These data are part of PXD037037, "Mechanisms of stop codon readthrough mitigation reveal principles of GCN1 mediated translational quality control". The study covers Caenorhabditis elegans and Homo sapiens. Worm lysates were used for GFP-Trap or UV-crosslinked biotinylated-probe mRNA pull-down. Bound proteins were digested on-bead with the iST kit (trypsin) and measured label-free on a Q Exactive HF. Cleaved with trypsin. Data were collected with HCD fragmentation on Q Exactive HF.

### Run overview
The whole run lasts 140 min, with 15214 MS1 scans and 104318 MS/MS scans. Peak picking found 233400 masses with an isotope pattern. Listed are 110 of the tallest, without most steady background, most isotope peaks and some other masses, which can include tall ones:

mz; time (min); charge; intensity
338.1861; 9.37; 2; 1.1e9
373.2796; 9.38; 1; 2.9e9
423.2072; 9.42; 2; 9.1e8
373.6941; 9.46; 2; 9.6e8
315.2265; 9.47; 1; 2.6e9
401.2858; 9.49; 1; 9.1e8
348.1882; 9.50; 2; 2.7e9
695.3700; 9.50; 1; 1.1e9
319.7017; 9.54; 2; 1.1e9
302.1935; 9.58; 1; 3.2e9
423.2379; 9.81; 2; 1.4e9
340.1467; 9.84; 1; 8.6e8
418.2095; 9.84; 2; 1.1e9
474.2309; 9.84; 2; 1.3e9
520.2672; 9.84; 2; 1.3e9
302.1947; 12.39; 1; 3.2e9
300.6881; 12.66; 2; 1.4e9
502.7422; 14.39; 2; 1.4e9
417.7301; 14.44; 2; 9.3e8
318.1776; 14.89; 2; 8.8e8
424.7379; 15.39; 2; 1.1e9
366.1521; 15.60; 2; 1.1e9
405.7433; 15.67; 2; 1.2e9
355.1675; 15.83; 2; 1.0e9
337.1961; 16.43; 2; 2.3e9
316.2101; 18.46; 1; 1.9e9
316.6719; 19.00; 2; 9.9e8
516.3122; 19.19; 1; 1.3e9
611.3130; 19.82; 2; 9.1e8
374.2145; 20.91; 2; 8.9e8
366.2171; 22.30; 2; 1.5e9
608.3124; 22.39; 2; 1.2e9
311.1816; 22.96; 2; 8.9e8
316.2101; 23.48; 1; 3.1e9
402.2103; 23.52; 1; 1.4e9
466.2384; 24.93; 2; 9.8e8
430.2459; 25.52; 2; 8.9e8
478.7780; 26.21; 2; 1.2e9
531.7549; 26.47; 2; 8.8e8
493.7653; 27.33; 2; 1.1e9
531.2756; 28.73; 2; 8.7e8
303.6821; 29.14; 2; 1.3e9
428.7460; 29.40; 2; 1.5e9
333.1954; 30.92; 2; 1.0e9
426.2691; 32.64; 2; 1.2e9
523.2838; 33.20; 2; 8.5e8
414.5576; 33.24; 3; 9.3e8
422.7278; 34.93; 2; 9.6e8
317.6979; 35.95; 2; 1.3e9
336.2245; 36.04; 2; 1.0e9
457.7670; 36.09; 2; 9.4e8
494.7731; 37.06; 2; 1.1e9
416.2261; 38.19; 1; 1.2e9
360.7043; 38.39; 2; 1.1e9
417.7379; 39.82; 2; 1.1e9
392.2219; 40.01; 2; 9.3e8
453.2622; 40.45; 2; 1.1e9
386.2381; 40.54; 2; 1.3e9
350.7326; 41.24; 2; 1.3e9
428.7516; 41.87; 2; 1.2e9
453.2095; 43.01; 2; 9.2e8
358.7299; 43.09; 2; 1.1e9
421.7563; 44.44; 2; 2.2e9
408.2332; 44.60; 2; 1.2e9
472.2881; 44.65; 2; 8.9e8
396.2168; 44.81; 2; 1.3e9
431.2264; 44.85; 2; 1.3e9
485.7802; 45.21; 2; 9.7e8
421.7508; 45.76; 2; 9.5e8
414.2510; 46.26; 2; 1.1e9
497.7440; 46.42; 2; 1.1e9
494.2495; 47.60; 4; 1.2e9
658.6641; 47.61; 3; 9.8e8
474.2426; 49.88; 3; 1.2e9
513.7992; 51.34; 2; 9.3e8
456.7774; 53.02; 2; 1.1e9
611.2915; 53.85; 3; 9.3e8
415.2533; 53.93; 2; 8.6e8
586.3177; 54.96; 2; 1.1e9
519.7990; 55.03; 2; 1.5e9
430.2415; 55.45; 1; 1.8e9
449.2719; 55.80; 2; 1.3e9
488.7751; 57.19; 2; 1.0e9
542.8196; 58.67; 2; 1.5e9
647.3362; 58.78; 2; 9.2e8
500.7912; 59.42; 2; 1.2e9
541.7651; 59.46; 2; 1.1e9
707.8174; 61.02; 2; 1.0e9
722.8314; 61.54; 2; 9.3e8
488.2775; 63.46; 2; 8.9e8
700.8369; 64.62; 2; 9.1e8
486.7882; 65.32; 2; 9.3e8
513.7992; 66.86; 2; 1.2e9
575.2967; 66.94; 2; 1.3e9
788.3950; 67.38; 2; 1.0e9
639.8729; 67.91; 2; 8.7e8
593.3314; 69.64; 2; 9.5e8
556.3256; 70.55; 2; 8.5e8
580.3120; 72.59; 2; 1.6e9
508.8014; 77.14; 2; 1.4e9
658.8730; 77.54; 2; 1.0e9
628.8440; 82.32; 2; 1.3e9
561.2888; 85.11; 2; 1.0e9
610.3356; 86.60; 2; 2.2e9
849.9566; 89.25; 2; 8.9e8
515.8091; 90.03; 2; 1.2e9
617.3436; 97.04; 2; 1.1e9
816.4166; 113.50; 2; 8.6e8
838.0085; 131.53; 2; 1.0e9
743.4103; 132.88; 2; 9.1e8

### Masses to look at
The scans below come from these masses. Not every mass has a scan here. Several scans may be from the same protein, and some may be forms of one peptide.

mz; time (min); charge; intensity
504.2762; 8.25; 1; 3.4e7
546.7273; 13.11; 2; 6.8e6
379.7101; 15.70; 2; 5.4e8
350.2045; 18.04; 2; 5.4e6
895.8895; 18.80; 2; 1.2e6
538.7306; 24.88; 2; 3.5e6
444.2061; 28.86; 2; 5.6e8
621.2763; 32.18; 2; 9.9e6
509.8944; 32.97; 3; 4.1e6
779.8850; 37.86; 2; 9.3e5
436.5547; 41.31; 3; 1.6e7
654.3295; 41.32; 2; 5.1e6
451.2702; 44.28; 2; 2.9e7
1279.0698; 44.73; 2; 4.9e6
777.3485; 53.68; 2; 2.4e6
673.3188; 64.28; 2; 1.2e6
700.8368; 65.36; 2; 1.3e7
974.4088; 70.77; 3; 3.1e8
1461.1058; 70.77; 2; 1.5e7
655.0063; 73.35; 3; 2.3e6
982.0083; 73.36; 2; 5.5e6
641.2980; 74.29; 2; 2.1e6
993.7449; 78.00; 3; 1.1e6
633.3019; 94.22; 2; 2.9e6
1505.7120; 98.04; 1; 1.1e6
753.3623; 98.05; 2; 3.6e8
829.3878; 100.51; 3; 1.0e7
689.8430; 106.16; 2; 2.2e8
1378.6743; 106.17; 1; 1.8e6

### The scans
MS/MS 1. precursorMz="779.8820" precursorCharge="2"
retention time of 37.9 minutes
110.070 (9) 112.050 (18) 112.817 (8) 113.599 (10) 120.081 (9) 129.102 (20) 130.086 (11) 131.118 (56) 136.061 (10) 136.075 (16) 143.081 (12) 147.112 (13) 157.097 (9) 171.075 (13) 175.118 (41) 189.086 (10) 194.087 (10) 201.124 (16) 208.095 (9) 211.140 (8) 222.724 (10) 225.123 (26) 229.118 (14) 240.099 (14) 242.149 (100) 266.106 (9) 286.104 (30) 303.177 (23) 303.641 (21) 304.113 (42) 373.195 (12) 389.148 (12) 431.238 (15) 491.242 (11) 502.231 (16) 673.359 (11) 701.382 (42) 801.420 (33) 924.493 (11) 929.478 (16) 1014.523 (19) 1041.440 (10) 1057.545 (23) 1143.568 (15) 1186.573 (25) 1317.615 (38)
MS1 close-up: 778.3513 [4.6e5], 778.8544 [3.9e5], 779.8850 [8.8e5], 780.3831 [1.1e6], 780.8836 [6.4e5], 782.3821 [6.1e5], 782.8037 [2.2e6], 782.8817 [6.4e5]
Hits:
1) LQMEQQQQ(deam)LQQR, probability 85%
2) LQMEQQQQLQ(deam)QR, probability 10%
From: Mitochondrial import receptor subunit TOM22 homolog (TOMM22, Q9NS69, Homo sapiens)
Peak assignments (first sequence):
- y1, 175.12
- b2-NH3, 225.12
- b2, 242.15
- y2, 303.18
- b3, 373.20
- int. QME, 389.15
- y3, 431.24
- b4, 502.23
- y5, 673.36
- y6, 801.42
- y7, 929.48
- y8, 1057.55
- y9, 1186.57
- y10, 1317.62

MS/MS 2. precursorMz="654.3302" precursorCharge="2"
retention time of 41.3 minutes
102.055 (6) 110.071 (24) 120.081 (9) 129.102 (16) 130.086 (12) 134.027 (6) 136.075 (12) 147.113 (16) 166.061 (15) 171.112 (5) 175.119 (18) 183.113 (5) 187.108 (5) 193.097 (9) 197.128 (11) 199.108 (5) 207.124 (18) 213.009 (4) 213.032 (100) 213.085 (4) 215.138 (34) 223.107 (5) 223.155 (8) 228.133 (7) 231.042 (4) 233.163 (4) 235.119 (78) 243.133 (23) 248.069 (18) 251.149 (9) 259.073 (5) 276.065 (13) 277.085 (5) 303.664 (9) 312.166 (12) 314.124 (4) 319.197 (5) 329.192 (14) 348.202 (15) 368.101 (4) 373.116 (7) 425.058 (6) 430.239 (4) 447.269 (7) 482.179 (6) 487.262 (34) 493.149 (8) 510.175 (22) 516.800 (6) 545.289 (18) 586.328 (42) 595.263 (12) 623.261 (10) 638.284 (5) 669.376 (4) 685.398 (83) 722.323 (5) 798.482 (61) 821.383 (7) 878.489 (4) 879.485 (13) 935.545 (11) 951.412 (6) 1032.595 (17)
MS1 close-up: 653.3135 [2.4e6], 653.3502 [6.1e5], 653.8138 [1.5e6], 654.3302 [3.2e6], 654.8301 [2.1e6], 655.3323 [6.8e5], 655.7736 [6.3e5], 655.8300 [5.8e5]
Hits:
1) DC(cam)PHIVVGTPGR, probability 99%
From: Spliceosome RNA helicase DDX39B homolog (hel-1, Q18212, Caenorhabditis elegans)
Peak assignments:
- immonium H, 110.07
- int. TP-CO, 171.11
- y1, 175.12
- int. TP, 199.11
- int. PH-CO, 207.12
- int. HI-CO, 223.16
- int. PH, 235.12
- a2, 248.07
- int. HI, 251.15
- b2, 276.07
- y3-NH3, 312.17
- y3, 329.19
- int. PHI, 348.20
- b3, 373.12
- y4, 430.24
- int. PHIV, 447.27
- a4, 482.18
- y5, 487.26
- b4, 510.18
- y10(2+), 516.80
- y6, 586.33
- a5, 595.26
- b5, 623.26
- y7, 685.40
- b6, 722.32
- y8, 798.48
- y9, 935.55
- y10, 1032.60

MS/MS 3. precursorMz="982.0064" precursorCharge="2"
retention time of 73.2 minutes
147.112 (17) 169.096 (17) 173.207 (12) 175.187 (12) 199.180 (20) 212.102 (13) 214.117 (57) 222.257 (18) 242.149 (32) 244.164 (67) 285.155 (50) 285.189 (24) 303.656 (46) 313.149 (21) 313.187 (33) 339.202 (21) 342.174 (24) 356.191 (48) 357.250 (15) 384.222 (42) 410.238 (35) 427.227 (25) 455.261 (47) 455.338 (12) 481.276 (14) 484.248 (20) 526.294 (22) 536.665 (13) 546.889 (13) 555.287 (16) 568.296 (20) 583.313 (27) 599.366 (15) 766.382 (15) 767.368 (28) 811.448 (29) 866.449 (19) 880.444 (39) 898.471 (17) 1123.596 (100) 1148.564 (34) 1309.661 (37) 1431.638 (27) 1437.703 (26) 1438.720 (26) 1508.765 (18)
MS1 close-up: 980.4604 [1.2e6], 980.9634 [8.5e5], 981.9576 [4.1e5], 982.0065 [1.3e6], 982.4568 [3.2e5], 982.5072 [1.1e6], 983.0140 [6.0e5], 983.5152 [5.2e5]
Hits:
1) AAAVAAAGAGEPQSPDELLPK, probability 99%
From: Mitochondrial import receptor subunit TOM22 homolog (TOMM22, Q9NS69, Homo sapiens)
Peak assignments:
- y1, 147.11
- b3, 214.12
- int. AAV, 242.15
- y2, 244.16
- a4, 285.19
- int. PQS, 313.15
- b4, 313.19
- y3, 357.25
- b5, 384.22
- b6, 455.26
- b7, 526.29
- int. PDELL, 568.30
- b8, 583.31
- y5, 599.37
- y7, 811.45
- y18-H2O(2+), 866.45
- y8, 898.47
- y10, 1123.60
- y12, 1309.66
- y14, 1437.70
- y15, 1508.77

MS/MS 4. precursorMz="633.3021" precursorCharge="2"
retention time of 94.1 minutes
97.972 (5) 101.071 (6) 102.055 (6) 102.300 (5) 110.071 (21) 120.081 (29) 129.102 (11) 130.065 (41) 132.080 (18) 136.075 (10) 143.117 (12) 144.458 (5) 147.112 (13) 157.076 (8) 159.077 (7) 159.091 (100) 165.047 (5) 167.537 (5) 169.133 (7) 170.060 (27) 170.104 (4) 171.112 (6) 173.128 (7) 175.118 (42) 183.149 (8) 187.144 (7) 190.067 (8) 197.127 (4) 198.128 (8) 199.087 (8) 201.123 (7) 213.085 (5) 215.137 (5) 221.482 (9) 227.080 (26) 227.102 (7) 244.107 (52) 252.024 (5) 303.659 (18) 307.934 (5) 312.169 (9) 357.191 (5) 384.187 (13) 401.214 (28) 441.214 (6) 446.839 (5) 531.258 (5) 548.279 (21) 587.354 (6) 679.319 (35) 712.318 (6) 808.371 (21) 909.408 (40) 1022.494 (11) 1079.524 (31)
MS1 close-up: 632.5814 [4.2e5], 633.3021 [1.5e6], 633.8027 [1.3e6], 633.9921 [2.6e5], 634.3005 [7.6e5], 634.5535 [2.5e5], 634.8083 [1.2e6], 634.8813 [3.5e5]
Hits:
1) WGLTEMFPER, probability 99%
From: Mitochondrial import receptor subunit TOM22 homolog (TOMM22, Q9NS69, Homo sapiens)
Peak assignments:
- immonium E, 102.06
- immonium F, 120.08
- int. GL-CO, 143.12
- immonium W, 159.09
- int. GL, 171.11
- y1, 175.12
- int. LT-CO, 187.14
- int. LT-H2O, 197.13
- int. LT, 215.14
- int. PE, 227.10
- b2, 244.11
- b3, 357.19
- y3-NH3, 384.19
- y3, 401.21
- y4-NH3, 531.26
- y4, 548.28
- y5, 679.32
- y6, 808.37
- y7, 909.41
- y8, 1022.49
- y9, 1079.52

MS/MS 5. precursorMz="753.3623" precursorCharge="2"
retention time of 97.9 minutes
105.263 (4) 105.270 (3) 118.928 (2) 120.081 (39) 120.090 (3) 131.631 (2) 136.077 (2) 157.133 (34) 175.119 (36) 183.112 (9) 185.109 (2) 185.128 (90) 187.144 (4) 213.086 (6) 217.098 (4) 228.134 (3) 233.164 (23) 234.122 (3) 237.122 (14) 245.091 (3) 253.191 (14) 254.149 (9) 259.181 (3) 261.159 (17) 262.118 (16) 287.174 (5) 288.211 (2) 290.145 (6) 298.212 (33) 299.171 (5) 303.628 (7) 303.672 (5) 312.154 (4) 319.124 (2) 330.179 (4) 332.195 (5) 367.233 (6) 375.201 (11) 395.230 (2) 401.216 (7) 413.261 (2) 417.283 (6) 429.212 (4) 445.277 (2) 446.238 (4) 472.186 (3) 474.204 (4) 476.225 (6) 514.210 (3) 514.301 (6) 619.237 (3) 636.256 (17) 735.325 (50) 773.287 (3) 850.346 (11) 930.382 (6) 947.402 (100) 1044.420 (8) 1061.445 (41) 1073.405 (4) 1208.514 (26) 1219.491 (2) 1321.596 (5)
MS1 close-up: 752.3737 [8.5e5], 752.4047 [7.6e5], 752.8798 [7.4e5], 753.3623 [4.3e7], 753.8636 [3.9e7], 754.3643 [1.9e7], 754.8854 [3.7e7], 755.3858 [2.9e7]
Hits:
1) LALFNPDVC(cam)WDR, probability 99%
From: Cytochrome c oxidase subunit NDUFA4 (NDUFA4, O00483, Homo sapiens)
Peak assignments:
- immonium F, 120.08
- a2, 157.13
- y1, 175.12
- b2, 185.13
- int. PD, 213.09
- int. LF-CO, 233.16
- int. FN-CO, 234.12
- int. LF, 261.16
- int. FN, 262.12
- y2, 290.15
- b3, 298.21
- int. PDV, 312.15
- int. ALF, 332.20
- int. LFN, 375.20
- a4, 417.28
- b4, 445.28
- int. ALFN, 446.24
- int. PDVC(cam), 472.19
- y7(2+), 474.20
- y3, 476.23
- y4, 636.26
- y5, 735.33
- int. PDVC(cam)WD, 773.29
- y6, 850.35
- y7-NH3, 930.38
- y7, 947.40
- y8-NH3, 1044.42
- y8, 1061.45
- y9, 1208.51
- y10, 1321.60

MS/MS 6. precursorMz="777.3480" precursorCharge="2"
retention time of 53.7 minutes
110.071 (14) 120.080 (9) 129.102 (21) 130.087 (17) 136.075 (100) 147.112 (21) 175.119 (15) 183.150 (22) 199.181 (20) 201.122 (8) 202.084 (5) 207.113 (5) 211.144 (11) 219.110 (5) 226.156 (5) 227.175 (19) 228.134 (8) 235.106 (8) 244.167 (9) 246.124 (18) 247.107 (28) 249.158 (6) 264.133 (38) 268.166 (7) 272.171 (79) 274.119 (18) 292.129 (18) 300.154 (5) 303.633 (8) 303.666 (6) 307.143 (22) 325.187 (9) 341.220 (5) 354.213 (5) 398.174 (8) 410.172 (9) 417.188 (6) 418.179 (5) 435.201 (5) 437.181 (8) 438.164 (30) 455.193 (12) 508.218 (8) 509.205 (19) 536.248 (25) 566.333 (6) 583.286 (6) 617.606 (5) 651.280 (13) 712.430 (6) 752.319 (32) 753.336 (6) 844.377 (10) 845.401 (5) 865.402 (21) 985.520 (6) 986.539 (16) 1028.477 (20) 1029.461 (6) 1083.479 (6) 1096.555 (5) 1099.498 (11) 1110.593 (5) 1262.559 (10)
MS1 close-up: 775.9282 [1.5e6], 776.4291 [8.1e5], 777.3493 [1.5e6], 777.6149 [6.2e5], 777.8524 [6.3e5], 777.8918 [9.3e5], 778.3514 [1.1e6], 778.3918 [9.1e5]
Hits:
1) QYYAYLTDTQC(cam)K, probability 99%
From: Phosphatidylserine synthase 1 (PTDSS1, P48651, Homo sapiens)
Peak assignments:
- y1-H2O, 129.10
- y1-NH3, 130.09
- immonium Y, 136.08
- y1, 147.11
- int. YA-CO, 207.11
- int. YA, 235.11
- a2, 264.13
- b2-H2O, 274.12
- b2, 292.13
- y2, 307.14
- y3-H2O, 417.19
- y3-NH3, 418.18
- y3, 435.20
- b3-H2O, 437.18
- b3-NH3, 438.16
- b3, 455.19
- b4-H2O, 508.22
- b4-NH3, 509.21
- y4, 536.25
- y5, 651.28
- y6, 752.32
- y7, 865.40
- y8, 1028.48
- y9, 1099.50
- y10, 1262.56

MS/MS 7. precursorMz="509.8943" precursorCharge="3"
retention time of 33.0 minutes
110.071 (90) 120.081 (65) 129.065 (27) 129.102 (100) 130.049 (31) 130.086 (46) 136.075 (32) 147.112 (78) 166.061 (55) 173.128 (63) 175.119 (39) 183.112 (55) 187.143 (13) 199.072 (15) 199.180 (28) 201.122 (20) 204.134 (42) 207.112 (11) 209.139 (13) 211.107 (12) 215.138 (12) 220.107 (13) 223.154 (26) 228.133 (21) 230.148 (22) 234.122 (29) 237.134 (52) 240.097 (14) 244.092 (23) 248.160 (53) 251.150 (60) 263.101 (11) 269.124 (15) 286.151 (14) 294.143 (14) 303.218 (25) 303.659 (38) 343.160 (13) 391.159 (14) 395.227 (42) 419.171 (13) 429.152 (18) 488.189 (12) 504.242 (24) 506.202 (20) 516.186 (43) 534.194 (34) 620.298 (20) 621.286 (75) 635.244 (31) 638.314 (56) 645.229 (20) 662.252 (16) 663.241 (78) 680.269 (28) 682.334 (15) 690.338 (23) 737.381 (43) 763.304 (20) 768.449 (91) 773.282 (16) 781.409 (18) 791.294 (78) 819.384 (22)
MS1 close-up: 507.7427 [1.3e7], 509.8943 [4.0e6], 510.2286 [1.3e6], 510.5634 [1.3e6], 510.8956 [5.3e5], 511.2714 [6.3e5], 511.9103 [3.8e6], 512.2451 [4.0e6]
Hits: no confident match

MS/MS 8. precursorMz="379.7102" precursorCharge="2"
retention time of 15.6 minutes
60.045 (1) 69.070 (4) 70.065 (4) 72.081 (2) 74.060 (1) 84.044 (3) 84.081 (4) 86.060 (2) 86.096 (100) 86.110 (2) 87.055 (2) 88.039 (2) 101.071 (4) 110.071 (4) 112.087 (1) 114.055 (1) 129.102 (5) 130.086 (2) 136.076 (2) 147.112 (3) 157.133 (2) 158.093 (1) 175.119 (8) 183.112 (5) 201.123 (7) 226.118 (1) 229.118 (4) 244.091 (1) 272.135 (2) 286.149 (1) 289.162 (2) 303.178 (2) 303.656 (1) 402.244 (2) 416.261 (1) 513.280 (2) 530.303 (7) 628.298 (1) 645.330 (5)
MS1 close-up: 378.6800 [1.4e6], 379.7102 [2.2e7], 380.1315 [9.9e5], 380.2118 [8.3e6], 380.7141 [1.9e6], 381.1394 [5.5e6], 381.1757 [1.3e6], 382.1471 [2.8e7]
Hits:
1) IDGALNR, probability 30%
2) LDGALNR, probability 30%
3) LDGAINR, probability 30%
From: Phosphorylase b kinase regulatory subunit alpha, skeletal muscle isoform (PHKA1, P46020, Homo sapiens) (or a close relative)
Peak assignments (first sequence):
- immonium L/I, 86.10
- immonium N, 87.06
- immonium D, 88.04
- immonium R-NH3, 112.09
- y1-NH3, 158.09
- y1, 175.12
- a2, 201.12
- b2, 229.12
- int. DGA, 244.09
- y2-NH3, 272.14
- y2, 289.16
- y3, 402.24
- y5-NH3, 513.28
- y5, 530.30
- y6-NH3, 628.30
- y6, 645.33

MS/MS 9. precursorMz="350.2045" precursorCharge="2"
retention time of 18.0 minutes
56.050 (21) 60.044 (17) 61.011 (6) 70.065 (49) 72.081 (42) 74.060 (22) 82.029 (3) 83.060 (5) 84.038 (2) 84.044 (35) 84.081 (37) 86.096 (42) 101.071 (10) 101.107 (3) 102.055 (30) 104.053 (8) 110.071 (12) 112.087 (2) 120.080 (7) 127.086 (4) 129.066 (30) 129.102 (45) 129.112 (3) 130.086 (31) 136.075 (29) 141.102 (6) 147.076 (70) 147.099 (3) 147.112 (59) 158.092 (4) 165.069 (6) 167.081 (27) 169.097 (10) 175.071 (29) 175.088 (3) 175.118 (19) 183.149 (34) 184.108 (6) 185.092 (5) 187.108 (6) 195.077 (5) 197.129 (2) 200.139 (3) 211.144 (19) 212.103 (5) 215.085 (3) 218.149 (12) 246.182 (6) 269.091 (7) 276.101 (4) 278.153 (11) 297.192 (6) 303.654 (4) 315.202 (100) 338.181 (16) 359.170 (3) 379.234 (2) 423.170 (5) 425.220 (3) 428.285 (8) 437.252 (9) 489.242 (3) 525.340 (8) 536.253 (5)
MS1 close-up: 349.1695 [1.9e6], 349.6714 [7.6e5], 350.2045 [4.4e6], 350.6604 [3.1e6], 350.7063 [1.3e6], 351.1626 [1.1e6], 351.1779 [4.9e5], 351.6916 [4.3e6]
Hits:
1) SSPLPAK, probability 98%
From: 7SK snRNA methylphosphate capping enzyme (MEPCE, Q7L2J0, Homo sapiens)
Peak assignments:
- a1, 60.04
- immonium P, 70.07
- immonium K-NH3, 84.08
- immonium L/I, 86.10
- immonium K, 101.11
- y1-H2O, 129.10
- y1-NH3, 130.09
- int. PA-CO, 141.10
- a2, 147.08
- y1, 147.11
- int. SP-H2O, 167.08
- int. PA, 169.10
- b2, 175.07
- int. PL-CO, 183.15
- int. SP, 185.09
- y2-H2O, 200.14
- int. PL, 211.14
- y2, 218.15
- y3-H2O, 297.19
- y3, 315.20
- int. PLPA, 379.23
- y4, 428.29
- y5, 525.34

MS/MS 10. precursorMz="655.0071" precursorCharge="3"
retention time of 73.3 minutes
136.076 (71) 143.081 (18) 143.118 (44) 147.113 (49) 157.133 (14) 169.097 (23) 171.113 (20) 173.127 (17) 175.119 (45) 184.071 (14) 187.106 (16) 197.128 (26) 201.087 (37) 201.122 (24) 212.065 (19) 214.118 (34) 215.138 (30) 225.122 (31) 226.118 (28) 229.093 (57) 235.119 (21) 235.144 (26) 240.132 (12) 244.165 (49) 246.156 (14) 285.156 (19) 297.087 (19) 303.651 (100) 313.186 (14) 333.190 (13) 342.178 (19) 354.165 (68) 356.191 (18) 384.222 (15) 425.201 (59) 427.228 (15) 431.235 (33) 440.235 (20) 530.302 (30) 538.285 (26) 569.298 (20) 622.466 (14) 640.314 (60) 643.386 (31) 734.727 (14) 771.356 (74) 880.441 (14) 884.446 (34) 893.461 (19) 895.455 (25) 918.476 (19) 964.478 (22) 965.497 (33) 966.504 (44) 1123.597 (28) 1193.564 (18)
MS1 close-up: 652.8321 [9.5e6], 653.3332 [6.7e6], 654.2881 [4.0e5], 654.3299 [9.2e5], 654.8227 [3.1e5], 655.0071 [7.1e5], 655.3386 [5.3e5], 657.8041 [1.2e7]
The same neutral mass as scan 3, at another charge and at about the same time. The peaks in common include scan 3's b3, b4, b5, y1, y2 and y10.
Hits:
1) AAAVAAAGAGEPQSPDELLPK, probability 90%
From: Mitochondrial import receptor subunit TOM22 homolog (TOMM22, Q9NS69, Homo sapiens)
Peak assignments:
- b2, 143.08
- y1, 147.11
- b3, 214.12
- y2, 244.17
- b4, 313.19
- b5, 384.22
- y10, 1123.60

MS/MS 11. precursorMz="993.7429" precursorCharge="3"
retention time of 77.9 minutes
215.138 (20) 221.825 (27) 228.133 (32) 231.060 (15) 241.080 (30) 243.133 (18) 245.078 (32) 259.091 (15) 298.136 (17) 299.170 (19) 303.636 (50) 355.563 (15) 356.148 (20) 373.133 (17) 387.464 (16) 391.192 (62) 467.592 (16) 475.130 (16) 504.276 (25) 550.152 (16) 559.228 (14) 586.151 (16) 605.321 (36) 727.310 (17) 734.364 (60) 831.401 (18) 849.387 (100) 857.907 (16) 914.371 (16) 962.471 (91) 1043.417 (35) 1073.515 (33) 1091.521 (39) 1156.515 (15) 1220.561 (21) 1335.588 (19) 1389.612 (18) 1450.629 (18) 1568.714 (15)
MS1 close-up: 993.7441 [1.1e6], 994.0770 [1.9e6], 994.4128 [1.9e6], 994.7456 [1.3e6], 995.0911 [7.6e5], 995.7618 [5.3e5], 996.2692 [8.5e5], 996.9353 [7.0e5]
Hits:
1) GDAEK(cm)PEEELEEDDDEELDETLSER, probability 65%
From: Mitochondrial import receptor subunit TOM22 homolog (TOMM22, Q9NS69, Homo sapiens), if the peptide is right
Peak assignments:
- int. TL, 215.14
- int. DD, 231.06
- int. EE-H2O, 241.08
- int. EL, 243.13
- int. ED, 245.08
- int. EE, 259.09
- b4, 373.13
- y3, 391.19
- int. EDDD, 475.13
- y4, 504.28
- b5, 559.23
- y5, 605.32
- int. PEEELE, 727.31
- y6, 734.36
- y7, 849.39
- b8, 914.37
- y8, 962.47
- b9, 1043.42
- y9-H2O, 1073.52
- y9, 1091.52
- b10, 1156.52
- y10, 1220.56
- y11, 1335.59
- y12, 1450.63

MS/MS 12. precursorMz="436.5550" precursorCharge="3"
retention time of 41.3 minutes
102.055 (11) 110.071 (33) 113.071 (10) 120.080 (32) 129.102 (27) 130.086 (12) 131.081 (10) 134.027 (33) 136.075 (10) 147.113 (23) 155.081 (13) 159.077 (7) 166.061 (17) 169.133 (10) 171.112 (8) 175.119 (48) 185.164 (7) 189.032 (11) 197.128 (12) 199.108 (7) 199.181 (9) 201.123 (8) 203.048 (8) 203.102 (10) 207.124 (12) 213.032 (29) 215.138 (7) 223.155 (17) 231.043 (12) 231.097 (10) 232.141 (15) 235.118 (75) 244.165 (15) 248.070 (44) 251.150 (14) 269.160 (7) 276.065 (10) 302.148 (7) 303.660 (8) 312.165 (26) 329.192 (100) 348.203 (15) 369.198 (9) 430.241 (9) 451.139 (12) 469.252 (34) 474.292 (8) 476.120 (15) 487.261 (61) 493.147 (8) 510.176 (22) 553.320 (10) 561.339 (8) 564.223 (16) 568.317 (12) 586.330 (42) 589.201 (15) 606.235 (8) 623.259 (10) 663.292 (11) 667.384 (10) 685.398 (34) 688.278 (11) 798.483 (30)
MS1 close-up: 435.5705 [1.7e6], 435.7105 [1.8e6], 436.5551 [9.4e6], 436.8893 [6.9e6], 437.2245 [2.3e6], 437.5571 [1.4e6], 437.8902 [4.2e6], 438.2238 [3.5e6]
The same neutral mass as scan 2, in a different charge state and at about the same time. Recurring here: scan 2's b5, y1, y3, y4, y5, y6, y7 and y8.
Hits:
1) DC(cam)PHIVVGTPGR, probability 99%
From: Spliceosome RNA helicase DDX39B homolog (hel-1, Q18212, Caenorhabditis elegans)
Peak assignments:
- immonium H, 110.07
- int. GT-CO, 131.08
- int. PG, 155.08
- int. GT, 159.08
- int. TP-CO, 171.11
- y1, 175.12
- int. TP, 199.11
- int. PH-CO, 207.12
- int. HI-CO, 223.16
- y2, 232.14
- int. PH, 235.12
- a2, 248.07
- int. HI, 251.15
- b2, 276.07
- y3-NH3, 312.17
- y3, 329.19
- int. PHI, 348.20
- y4, 430.24
- y5-H2O, 469.25
- y5, 487.26
- b4, 510.18
- y6-H2O, 568.32
- y6, 586.33
- b5, 623.26
- y7-H2O, 667.38
- y7, 685.40
- y8, 798.48

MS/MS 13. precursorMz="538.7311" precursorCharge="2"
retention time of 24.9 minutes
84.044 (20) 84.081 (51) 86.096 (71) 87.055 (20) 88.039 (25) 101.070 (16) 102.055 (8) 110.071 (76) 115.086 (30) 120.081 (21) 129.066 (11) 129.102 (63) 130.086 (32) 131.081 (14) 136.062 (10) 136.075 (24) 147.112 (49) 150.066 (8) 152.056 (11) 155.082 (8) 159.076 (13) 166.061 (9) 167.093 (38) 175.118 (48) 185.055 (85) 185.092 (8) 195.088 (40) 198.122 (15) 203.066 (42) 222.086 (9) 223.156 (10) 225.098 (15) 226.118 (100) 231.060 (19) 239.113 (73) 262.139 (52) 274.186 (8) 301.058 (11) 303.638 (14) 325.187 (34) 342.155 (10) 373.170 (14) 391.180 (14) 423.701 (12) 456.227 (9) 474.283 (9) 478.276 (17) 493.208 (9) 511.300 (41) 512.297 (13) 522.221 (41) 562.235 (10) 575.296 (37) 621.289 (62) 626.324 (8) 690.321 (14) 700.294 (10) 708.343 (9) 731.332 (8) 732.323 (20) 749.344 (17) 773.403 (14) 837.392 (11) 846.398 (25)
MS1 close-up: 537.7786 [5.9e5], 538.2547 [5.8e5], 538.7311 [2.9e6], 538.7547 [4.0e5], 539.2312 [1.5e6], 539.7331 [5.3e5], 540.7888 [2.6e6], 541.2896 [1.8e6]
Hits:
1) DDPQVMEDK, probability 99%
From: Proline-rich protein 3 (PRR3, P79522, Homo sapiens)
Peak assignments:
- immonium E-H2O, 84.04
- immonium K-NH3, 84.08
- a1, 88.04
- immonium Q, 101.07
- immonium E, 102.06
- y1-H2O, 129.10
- y1-NH3, 130.09
- y1, 147.11
- a2, 203.07
- b2, 231.06
- y2, 262.14
- int. PQV, 325.19
- y3-H2O, 373.17
- y3, 391.18
- y7(2+), 423.70
- int. PQVM, 456.23
- y4, 522.22
- y5, 621.29
- int. PQVMED, 700.29
- y6-H2O, 731.33
- y6-NH3, 732.32
- y6, 749.34
- y7, 846.40

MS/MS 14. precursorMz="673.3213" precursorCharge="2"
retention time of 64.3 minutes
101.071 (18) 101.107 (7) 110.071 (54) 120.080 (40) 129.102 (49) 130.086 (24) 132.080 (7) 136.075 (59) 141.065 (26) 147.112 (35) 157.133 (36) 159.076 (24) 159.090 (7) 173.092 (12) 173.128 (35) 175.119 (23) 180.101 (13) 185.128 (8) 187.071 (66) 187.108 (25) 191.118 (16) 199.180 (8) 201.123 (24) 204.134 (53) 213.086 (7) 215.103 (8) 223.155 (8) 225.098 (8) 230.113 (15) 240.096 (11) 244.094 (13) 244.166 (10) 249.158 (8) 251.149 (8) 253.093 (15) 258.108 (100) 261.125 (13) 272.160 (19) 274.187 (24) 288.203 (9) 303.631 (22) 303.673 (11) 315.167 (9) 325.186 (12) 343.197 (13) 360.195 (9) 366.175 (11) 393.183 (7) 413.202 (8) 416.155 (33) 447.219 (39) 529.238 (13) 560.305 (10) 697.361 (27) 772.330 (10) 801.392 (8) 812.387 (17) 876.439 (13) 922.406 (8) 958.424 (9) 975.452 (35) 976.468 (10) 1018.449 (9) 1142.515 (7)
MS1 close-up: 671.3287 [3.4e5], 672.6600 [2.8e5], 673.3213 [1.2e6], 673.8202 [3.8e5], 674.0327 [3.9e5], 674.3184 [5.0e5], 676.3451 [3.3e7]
Hits:
1) ADAIYDHINEGK, probability 99%
From: Cytochrome b-c1 complex subunit 9 (UQCR10, Q9UDW1, Homo sapiens)
Peak assignments:
- immonium K, 101.11
- immonium H, 110.07
- y1-H2O, 129.10
- y1-NH3, 130.09
- immonium Y, 136.08
- y1, 147.11
- int. AI-CO, 157.13
- a2, 159.08
- int. AI, 185.13
- b2, 187.07
- y2-NH3, 187.11
- y2, 204.13
- int. HI-CO, 223.16
- int. DH-CO, 225.10
- a3, 230.11
- b3-H2O, 240.10
- int. NE, 244.09
- int. HI, 251.15
- int. DH, 253.09
- b3, 258.11
- y3-H2O, 315.17
- int. DHI, 366.18
- int. YDH, 416.16
- y4, 447.22
- int. IYDH, 529.24
- y5, 560.31
- y6, 697.36
- y7, 812.39
- y8-NH3, 958.42
- y8, 975.45
- b10, 1142.52

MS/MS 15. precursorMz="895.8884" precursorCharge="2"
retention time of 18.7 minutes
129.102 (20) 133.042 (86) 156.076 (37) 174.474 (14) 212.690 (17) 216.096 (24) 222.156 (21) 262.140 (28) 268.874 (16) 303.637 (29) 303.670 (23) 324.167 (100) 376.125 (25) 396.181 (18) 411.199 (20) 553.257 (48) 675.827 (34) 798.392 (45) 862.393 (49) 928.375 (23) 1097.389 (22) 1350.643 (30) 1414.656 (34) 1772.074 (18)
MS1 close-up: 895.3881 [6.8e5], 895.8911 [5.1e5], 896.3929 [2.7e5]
Hits:
1) NTC(cam)PPKDDPQVM(ox)EDK as its M+1 isotope, probability 80%
From: Proline-rich protein 3 (PRR3, P79522, Homo sapiens), if the peptide is right
Peak assignments:
- y1-H2O, 129.10
- immonium C(cam), 133.04
- b2, 216.10
- y2, 262.14
- b3, 376.13
- int. PPKDD, 553.26
- y7-CH4SO, 798.39
- y7, 862.39
- b8, 928.38
- y12-CH4SO, 1350.64
- y12, 1414.66

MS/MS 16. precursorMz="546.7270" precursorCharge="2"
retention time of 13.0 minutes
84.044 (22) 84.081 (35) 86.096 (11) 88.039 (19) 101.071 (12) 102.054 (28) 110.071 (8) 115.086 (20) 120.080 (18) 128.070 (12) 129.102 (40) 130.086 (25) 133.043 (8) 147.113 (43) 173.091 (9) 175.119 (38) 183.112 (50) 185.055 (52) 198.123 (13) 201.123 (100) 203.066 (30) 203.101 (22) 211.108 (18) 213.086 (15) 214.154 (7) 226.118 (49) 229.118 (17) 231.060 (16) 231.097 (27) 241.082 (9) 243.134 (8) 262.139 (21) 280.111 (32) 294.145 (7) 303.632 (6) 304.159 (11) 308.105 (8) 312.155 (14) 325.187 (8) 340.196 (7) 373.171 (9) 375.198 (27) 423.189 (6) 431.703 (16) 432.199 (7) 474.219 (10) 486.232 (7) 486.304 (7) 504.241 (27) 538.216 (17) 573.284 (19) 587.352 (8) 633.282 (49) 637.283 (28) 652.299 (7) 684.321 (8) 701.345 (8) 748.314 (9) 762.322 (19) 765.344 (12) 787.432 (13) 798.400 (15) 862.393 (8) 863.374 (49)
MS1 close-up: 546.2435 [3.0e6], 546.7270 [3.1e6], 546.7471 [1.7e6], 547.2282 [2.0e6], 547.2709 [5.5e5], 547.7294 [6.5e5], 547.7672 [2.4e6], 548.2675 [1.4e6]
Against scan 13, the neutral mass is about 15.99 Da heavier. The peaks in common include scan 13's b2, y1 and y2. Moved by the same mass, divided by the ion's charge: that scan's y4 to 538.22, y5 to 637.28, y6 to 765.34, y7 to 862.39, y7(2+) to 431.70.
Hits:
1) DDPQVM(ox)EDK, probability 99%
From: Proline-rich protein 3 (PRR3, P79522, Homo sapiens)
Peak assignments:
- immonium E-H2O, 84.04
- immonium K-NH3, 84.08
- a1, 88.04
- immonium Q, 101.07
- immonium E, 102.05
- y1-H2O, 129.10
- y1-NH3, 130.09
- y1, 147.11
- a2, 203.07
- b2, 231.06
- y2, 262.14
- int. PQV, 325.19
- y3-H2O, 373.17
- y7-NH3(2+), 423.19
- y7(2+), 431.70
- y4-CH4SO, 474.22
- y4, 538.22
- y5-CH4SO, 573.28
- y5, 637.28
- y6-CH4SO, 701.35
- y6-NH3, 748.31
- y6, 765.34
- y7-CH4SO, 798.40
- y7, 862.39

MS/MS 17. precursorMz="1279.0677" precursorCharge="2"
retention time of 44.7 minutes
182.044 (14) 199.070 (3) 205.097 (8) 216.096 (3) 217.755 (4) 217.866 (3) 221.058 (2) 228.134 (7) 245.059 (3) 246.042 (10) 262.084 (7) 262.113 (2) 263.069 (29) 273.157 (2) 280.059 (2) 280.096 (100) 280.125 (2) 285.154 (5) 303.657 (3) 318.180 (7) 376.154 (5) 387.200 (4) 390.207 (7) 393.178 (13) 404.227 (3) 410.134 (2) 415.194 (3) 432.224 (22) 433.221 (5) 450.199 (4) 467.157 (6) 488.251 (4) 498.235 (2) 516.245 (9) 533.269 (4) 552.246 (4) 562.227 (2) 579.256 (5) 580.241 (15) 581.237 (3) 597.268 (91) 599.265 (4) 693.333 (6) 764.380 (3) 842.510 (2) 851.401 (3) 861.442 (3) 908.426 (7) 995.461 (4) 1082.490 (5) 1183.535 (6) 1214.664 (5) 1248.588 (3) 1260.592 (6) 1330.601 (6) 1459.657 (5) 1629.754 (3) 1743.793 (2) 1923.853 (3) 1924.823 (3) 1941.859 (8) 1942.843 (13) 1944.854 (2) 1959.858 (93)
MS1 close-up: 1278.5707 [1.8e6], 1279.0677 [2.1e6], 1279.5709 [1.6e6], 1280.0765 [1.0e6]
Hits:
1) HSN(deam)QKPSETSTDEHQHVPEDPR as its M+1 isotope, probability 25%
2) HSNQKPSETSTDEHQHVPEDPR as its M+2 isotope, probability 20%
3) HSNQ(deam)KPSETSTDEHQHVPEDPR as its M+1 isotope, probability 5%
From: CWF19-like protein 2 (CWF19L2, Q2TBE0, Homo sapiens), if the peptide is right
Peak assignments (first sequence):
- y3, 387.20
- y4-H2O, 498.24
- y4, 516.25
- b5-NH3, 579.26
- b6, 693.33
- y12, 1459.66
- y14-H2O, 1629.75
- y17-H2O, 1942.84

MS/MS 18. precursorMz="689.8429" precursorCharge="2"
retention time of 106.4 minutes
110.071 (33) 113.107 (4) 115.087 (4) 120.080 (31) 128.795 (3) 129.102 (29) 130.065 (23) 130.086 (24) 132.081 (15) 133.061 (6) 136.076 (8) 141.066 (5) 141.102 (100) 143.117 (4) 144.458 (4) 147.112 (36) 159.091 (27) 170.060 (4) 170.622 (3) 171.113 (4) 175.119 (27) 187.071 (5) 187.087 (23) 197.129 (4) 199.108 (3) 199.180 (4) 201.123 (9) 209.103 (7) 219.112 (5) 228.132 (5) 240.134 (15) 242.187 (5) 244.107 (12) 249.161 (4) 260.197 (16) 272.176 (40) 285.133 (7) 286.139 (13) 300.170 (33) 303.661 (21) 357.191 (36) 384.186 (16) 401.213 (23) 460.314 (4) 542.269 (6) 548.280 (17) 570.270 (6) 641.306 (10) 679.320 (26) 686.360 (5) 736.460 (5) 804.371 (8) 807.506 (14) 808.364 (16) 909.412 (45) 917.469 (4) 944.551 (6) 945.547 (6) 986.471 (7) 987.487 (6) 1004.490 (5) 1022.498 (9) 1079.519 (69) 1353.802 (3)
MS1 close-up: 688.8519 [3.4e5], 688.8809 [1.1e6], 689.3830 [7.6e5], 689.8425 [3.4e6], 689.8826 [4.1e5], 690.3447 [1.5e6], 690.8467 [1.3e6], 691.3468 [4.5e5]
Compared with scan 4, the neutral mass is about 113.08 Da heavier. Recurring here: scan 4's y1, y3, y4, y5, y6, y7, y8 and y9. Shifted by that mass: scan 4's b2 to 357.19 (b3 here).
Hits:
1) LWGLTEMFPER, probability 99%
From: Mitochondrial import receptor subunit TOM22 homolog (TOMM22, Q9NS69, Homo sapiens)
Peak assignments:
- immonium F, 120.08
- int. GL-CO, 143.12
- immonium W, 159.09
- int. GL, 171.11
- y1, 175.12
- int. WG, 244.11
- a2, 272.18
- b2, 300.17
- b3, 357.19
- y3-NH3, 384.19
- y3, 401.21
- y4, 548.28
- y5, 679.32
- y6, 808.36
- y7, 909.41
- y8-H2O, 1004.49
- y8, 1022.50
- y9, 1079.52
Another precursor seems to contribute: ADVFHAYLSLLK (2+), giving y1 147.11, b2 187.07, y2 260.20, b3 286.14, y4 460.31, b6 641.31, y6 736.46, b7 804.37, y8 944.55

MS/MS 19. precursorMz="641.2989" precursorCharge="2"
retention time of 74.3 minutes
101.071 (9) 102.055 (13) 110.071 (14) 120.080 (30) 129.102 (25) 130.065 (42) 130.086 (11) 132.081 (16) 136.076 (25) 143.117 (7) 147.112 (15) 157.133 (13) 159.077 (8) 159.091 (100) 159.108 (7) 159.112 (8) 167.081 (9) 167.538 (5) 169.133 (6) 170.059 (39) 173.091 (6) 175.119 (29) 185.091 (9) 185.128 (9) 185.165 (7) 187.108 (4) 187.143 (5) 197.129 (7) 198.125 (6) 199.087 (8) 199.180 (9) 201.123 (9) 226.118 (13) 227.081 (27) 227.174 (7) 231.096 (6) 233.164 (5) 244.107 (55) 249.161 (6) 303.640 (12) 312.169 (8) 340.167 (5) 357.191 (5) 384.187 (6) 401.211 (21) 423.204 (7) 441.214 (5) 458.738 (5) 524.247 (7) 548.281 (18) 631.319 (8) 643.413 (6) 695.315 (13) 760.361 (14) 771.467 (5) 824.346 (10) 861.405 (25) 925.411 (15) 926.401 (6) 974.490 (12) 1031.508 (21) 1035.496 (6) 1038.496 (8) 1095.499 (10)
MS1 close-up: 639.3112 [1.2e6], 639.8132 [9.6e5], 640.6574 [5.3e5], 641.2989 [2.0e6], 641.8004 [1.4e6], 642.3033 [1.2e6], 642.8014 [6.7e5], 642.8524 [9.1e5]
Against scan 4, this peptide measures about 15.99 Da heavier. Shared peaks include that scan's b2, b3, y1, y3 and y4. Moved by the same mass: scan 4's y5 to 695.32, y6 to 824.35, y7 to 925.41, y8 to 1038.50, y9 to 1095.50.
Hits:
1) WGLTEM(ox)FPER, probability 99%
From: Mitochondrial import receptor subunit TOM22 homolog (TOMM22, Q9NS69, Homo sapiens)
Peak assignments:
- immonium E, 102.06
- immonium F, 120.08
- immonium W, 159.09
- y1, 175.12
- b2, 244.11
- b3, 357.19
- y3-NH3, 384.19
- y3, 401.21
- y4, 548.28
- y5-CH4SO, 631.32
- y5, 695.32
- y6-CH4SO, 760.36
- y6, 824.35
- y7-CH4SO, 861.41
- y7, 925.41
- y8-CH4SO, 974.49
- y9-CH4SO, 1031.51
- y8, 1038.50
- y9, 1095.50

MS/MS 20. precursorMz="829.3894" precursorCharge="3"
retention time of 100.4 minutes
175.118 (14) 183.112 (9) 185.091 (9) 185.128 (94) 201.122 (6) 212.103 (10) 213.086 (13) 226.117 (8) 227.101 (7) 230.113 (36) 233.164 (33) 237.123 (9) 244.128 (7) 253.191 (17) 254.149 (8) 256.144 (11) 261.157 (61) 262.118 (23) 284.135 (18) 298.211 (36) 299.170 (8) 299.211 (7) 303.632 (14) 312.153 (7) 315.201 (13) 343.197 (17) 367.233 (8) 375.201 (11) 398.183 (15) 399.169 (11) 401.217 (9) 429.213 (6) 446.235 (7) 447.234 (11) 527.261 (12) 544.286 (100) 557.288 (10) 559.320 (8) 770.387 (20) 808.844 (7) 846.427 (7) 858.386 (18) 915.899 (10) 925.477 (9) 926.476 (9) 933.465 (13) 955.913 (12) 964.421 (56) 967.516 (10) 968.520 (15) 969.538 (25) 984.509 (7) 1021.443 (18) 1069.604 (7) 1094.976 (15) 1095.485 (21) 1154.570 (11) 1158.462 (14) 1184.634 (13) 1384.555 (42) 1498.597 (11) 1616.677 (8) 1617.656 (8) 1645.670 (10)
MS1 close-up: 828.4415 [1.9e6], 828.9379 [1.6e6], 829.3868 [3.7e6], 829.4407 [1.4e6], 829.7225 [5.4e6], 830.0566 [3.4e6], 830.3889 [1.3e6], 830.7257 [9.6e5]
Hits:
1) LALFNPDVC(cam)WDRN(deam)NPEPWNK, probability 40%
2) LALFNPDVC(cam)WDRNN(deam)PEPWNK, probability 35%
From: Cytochrome c oxidase subunit NDUFA4 (NDUFA4, O00483, Homo sapiens), if the peptide is right
Peak assignments (first sequence):
- int. PD-CO, 185.09
- b2, 185.13
- int. NP, 212.10
- int. PD, 213.09
- int. PE, 227.10
- y2-NH3, 244.13
- y2, 261.16
- int. FN, 262.12
- b3, 298.21
- int. PDV, 312.15
- int. LFN, 375.20
- int. PWN, 398.18
- y3, 447.23
- y4-NH3, 527.26
- y4, 544.29
- b5, 559.32
- y6, 770.39
- y12(2+), 808.84
- y13(2+), 858.39
- y14(2+), 915.90
- y15-NH3(2+), 955.91
- y15(2+), 964.42
- y16(2+), 1021.44
- y17(2+), 1094.98
- y17(2+) M+1, 1095.49
- y12, 1616.68

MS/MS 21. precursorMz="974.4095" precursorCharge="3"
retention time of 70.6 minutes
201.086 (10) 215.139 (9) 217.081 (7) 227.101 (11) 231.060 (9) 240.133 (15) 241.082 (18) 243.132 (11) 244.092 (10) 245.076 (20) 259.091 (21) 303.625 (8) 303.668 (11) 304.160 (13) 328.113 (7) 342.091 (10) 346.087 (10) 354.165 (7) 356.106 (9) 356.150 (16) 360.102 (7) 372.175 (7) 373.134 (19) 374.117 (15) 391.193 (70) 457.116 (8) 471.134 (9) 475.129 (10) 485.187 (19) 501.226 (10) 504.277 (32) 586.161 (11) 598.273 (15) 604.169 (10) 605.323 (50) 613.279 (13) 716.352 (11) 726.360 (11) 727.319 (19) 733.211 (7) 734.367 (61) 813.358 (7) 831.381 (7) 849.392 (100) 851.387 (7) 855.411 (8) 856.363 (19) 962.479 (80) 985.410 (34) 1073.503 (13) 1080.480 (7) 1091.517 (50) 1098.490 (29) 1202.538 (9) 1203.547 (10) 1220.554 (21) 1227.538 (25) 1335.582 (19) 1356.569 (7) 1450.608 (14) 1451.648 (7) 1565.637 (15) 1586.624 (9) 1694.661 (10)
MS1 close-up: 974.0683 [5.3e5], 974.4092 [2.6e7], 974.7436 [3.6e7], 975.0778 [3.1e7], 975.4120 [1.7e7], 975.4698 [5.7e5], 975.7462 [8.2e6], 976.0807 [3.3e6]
Hits:
1) GDAEKPEEELEEDDDEELDETLSER, probability 99%
From: Mitochondrial import receptor subunit TOM22 homolog (TOMM22, Q9NS69, Homo sapiens)
Peak assignments:
- int. AE, 201.09
- int. TL, 215.14
- int. SE, 217.08
- int. PE, 227.10
- int. DD, 231.06
- int. EE-H2O, 241.08
- int. EL, 243.13
- b3, 244.09
- int. ED, 245.08
- int. EE, 259.09
- y2, 304.16
- int. EDD-H2O, 342.09
- int. DDD, 346.09
- int. EEL-H2O, 354.17
- int. EED-H2O, 356.11
- int. EDD, 360.10
- int. EEL, 372.18
- b4, 373.13
- int. EED, 374.12
- y3, 391.19
- int. EDDD, 475.13
- int. PEEE, 485.19
- b5, 501.23
- y4, 504.28
- b6, 598.27
- y5, 605.32
- y6-H2O, 716.35
- b7, 727.32
- y6, 734.37
- y7-H2O, 831.38
- y7, 849.39
- b8, 856.36
- y8, 962.48
- b9, 985.41
- y9-H2O, 1073.50
- b10-H2O, 1080.48
- y9, 1091.52
- b10, 1098.49
- y10-H2O, 1202.54
- y10-NH3, 1203.55
- y10, 1220.55
- b11, 1227.54
- y11, 1335.58
- b12, 1356.57
- y12, 1450.61
- y13, 1565.64
- b14, 1586.62
- y14, 1694.66

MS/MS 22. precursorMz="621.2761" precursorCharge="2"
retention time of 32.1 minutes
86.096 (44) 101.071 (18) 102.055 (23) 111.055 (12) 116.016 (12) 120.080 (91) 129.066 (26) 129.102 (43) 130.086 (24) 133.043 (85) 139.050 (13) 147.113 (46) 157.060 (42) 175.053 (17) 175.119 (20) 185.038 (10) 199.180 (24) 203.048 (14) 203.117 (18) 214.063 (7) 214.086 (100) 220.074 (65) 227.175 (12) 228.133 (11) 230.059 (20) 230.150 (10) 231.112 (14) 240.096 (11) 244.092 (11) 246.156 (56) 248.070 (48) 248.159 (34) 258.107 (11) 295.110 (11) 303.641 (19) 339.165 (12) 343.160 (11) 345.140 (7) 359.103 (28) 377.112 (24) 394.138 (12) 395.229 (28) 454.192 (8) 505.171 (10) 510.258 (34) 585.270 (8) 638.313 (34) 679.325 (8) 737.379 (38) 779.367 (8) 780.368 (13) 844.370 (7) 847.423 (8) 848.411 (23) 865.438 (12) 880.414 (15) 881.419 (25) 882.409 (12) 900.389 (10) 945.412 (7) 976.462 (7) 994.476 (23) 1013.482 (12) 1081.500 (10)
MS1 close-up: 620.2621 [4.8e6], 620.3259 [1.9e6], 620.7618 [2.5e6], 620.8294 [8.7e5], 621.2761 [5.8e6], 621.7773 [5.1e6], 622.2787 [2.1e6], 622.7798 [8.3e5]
Hits:
1) C(cam)SEQVQDFTK, probability 99%
From: COX assembly mitochondrial protein homolog (CMC1, Q7Z7K0, Homo sapiens)
Peak assignments:
- immonium Q, 101.07
- immonium E, 102.06
- immonium F, 120.08
- y1-H2O, 129.10
- y1-NH3, 130.09
- a1, 133.04
- y1, 147.11
- a2, 220.07
- int. QV, 228.13
- b2-H2O, 230.06
- y2-H2O, 230.15
- int. EQ-H2O, 240.10
- int. QD, 244.09
- b2, 248.07
- y2, 248.16
- int. EQ, 258.11
- int. VQD, 343.16
- int. SEQ, 345.14
- b3-H2O, 359.10
- b3, 377.11
- y3, 395.23
- b4, 505.17
- y4, 510.26
- y5, 638.31
- y6, 737.38
- y7-H2O, 847.42
- y7-NH3, 848.41
- y7, 865.44
- y8-H2O, 976.46
- y8, 994.48

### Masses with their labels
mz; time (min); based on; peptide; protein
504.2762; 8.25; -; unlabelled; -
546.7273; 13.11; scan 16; DDPQVM(ox)EDK; PRR3
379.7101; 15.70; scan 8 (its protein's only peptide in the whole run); IDGALNR (I or L uncertain); PHKA1 (or a close relative) (rests on one peptide)
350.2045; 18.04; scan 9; SSPLPAK; MEPCE
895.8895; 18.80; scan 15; NTC(cam)PPKDDPQVM(ox)EDK as its M+1 isotope (uncertain); PRR3, if the peptide is right
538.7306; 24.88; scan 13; DDPQVMEDK; PRR3
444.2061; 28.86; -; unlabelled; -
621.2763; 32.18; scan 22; C(cam)SEQVQDFTK; CMC1
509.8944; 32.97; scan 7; unlabelled; -
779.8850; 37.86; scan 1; LQMEQQQQ(deam)LQQR (site uncertain); TOMM22
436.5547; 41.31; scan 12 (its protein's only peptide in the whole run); DC(cam)PHIVVGTPGR; hel-1 (rests on one peptide)
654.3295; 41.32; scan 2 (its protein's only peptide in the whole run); DC(cam)PHIVVGTPGR; hel-1 (rests on one peptide)
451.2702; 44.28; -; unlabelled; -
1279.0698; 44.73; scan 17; HSN(deam)QKPSETSTDEHQHVPEDPR as its M+1 isotope (only a guess); CWF19L2, if the peptide is right
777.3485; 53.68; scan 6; QYYAYLTDTQC(cam)K; PTDSS1
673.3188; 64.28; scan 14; ADAIYDHINEGK; UQCR10
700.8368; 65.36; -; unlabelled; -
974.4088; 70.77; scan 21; GDAEKPEEELEEDDDEELDETLSER; TOMM22
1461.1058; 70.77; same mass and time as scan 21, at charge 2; GDAEKPEEELEEDDDEELDETLSER; TOMM22
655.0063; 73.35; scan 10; AAAVAAAGAGEPQSPDELLPK; TOMM22
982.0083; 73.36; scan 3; AAAVAAAGAGEPQSPDELLPK; TOMM22
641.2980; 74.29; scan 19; WGLTEM(ox)FPER; TOMM22
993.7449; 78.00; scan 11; GDAEK(cm)PEEELEEDDDEELDETLSER (uncertain); TOMM22, if the peptide is right
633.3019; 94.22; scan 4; WGLTEMFPER; TOMM22
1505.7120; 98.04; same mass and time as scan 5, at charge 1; LALFNPDVC(cam)WDR; NDUFA4
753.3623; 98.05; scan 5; LALFNPDVC(cam)WDR; NDUFA4
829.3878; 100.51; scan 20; LALFNPDVC(cam)WDRN(deam)NPEPWNK (only a guess); NDUFA4, if the peptide is right
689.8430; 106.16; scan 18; LWGLTEMFPER; TOMM22
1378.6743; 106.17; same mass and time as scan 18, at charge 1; LWGLTEMFPER; TOMM22

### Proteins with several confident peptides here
- Scans 1, 3, 4, 10, 18, 19 and 21: 5 peptides of Mitochondrial import receptor subunit TOM22 homolog (TOMM22, Q9NS69, Homo sapiens). These scans cover residues 2-58 and 106-117 of its 142 residues. Scan 11 may belong here too.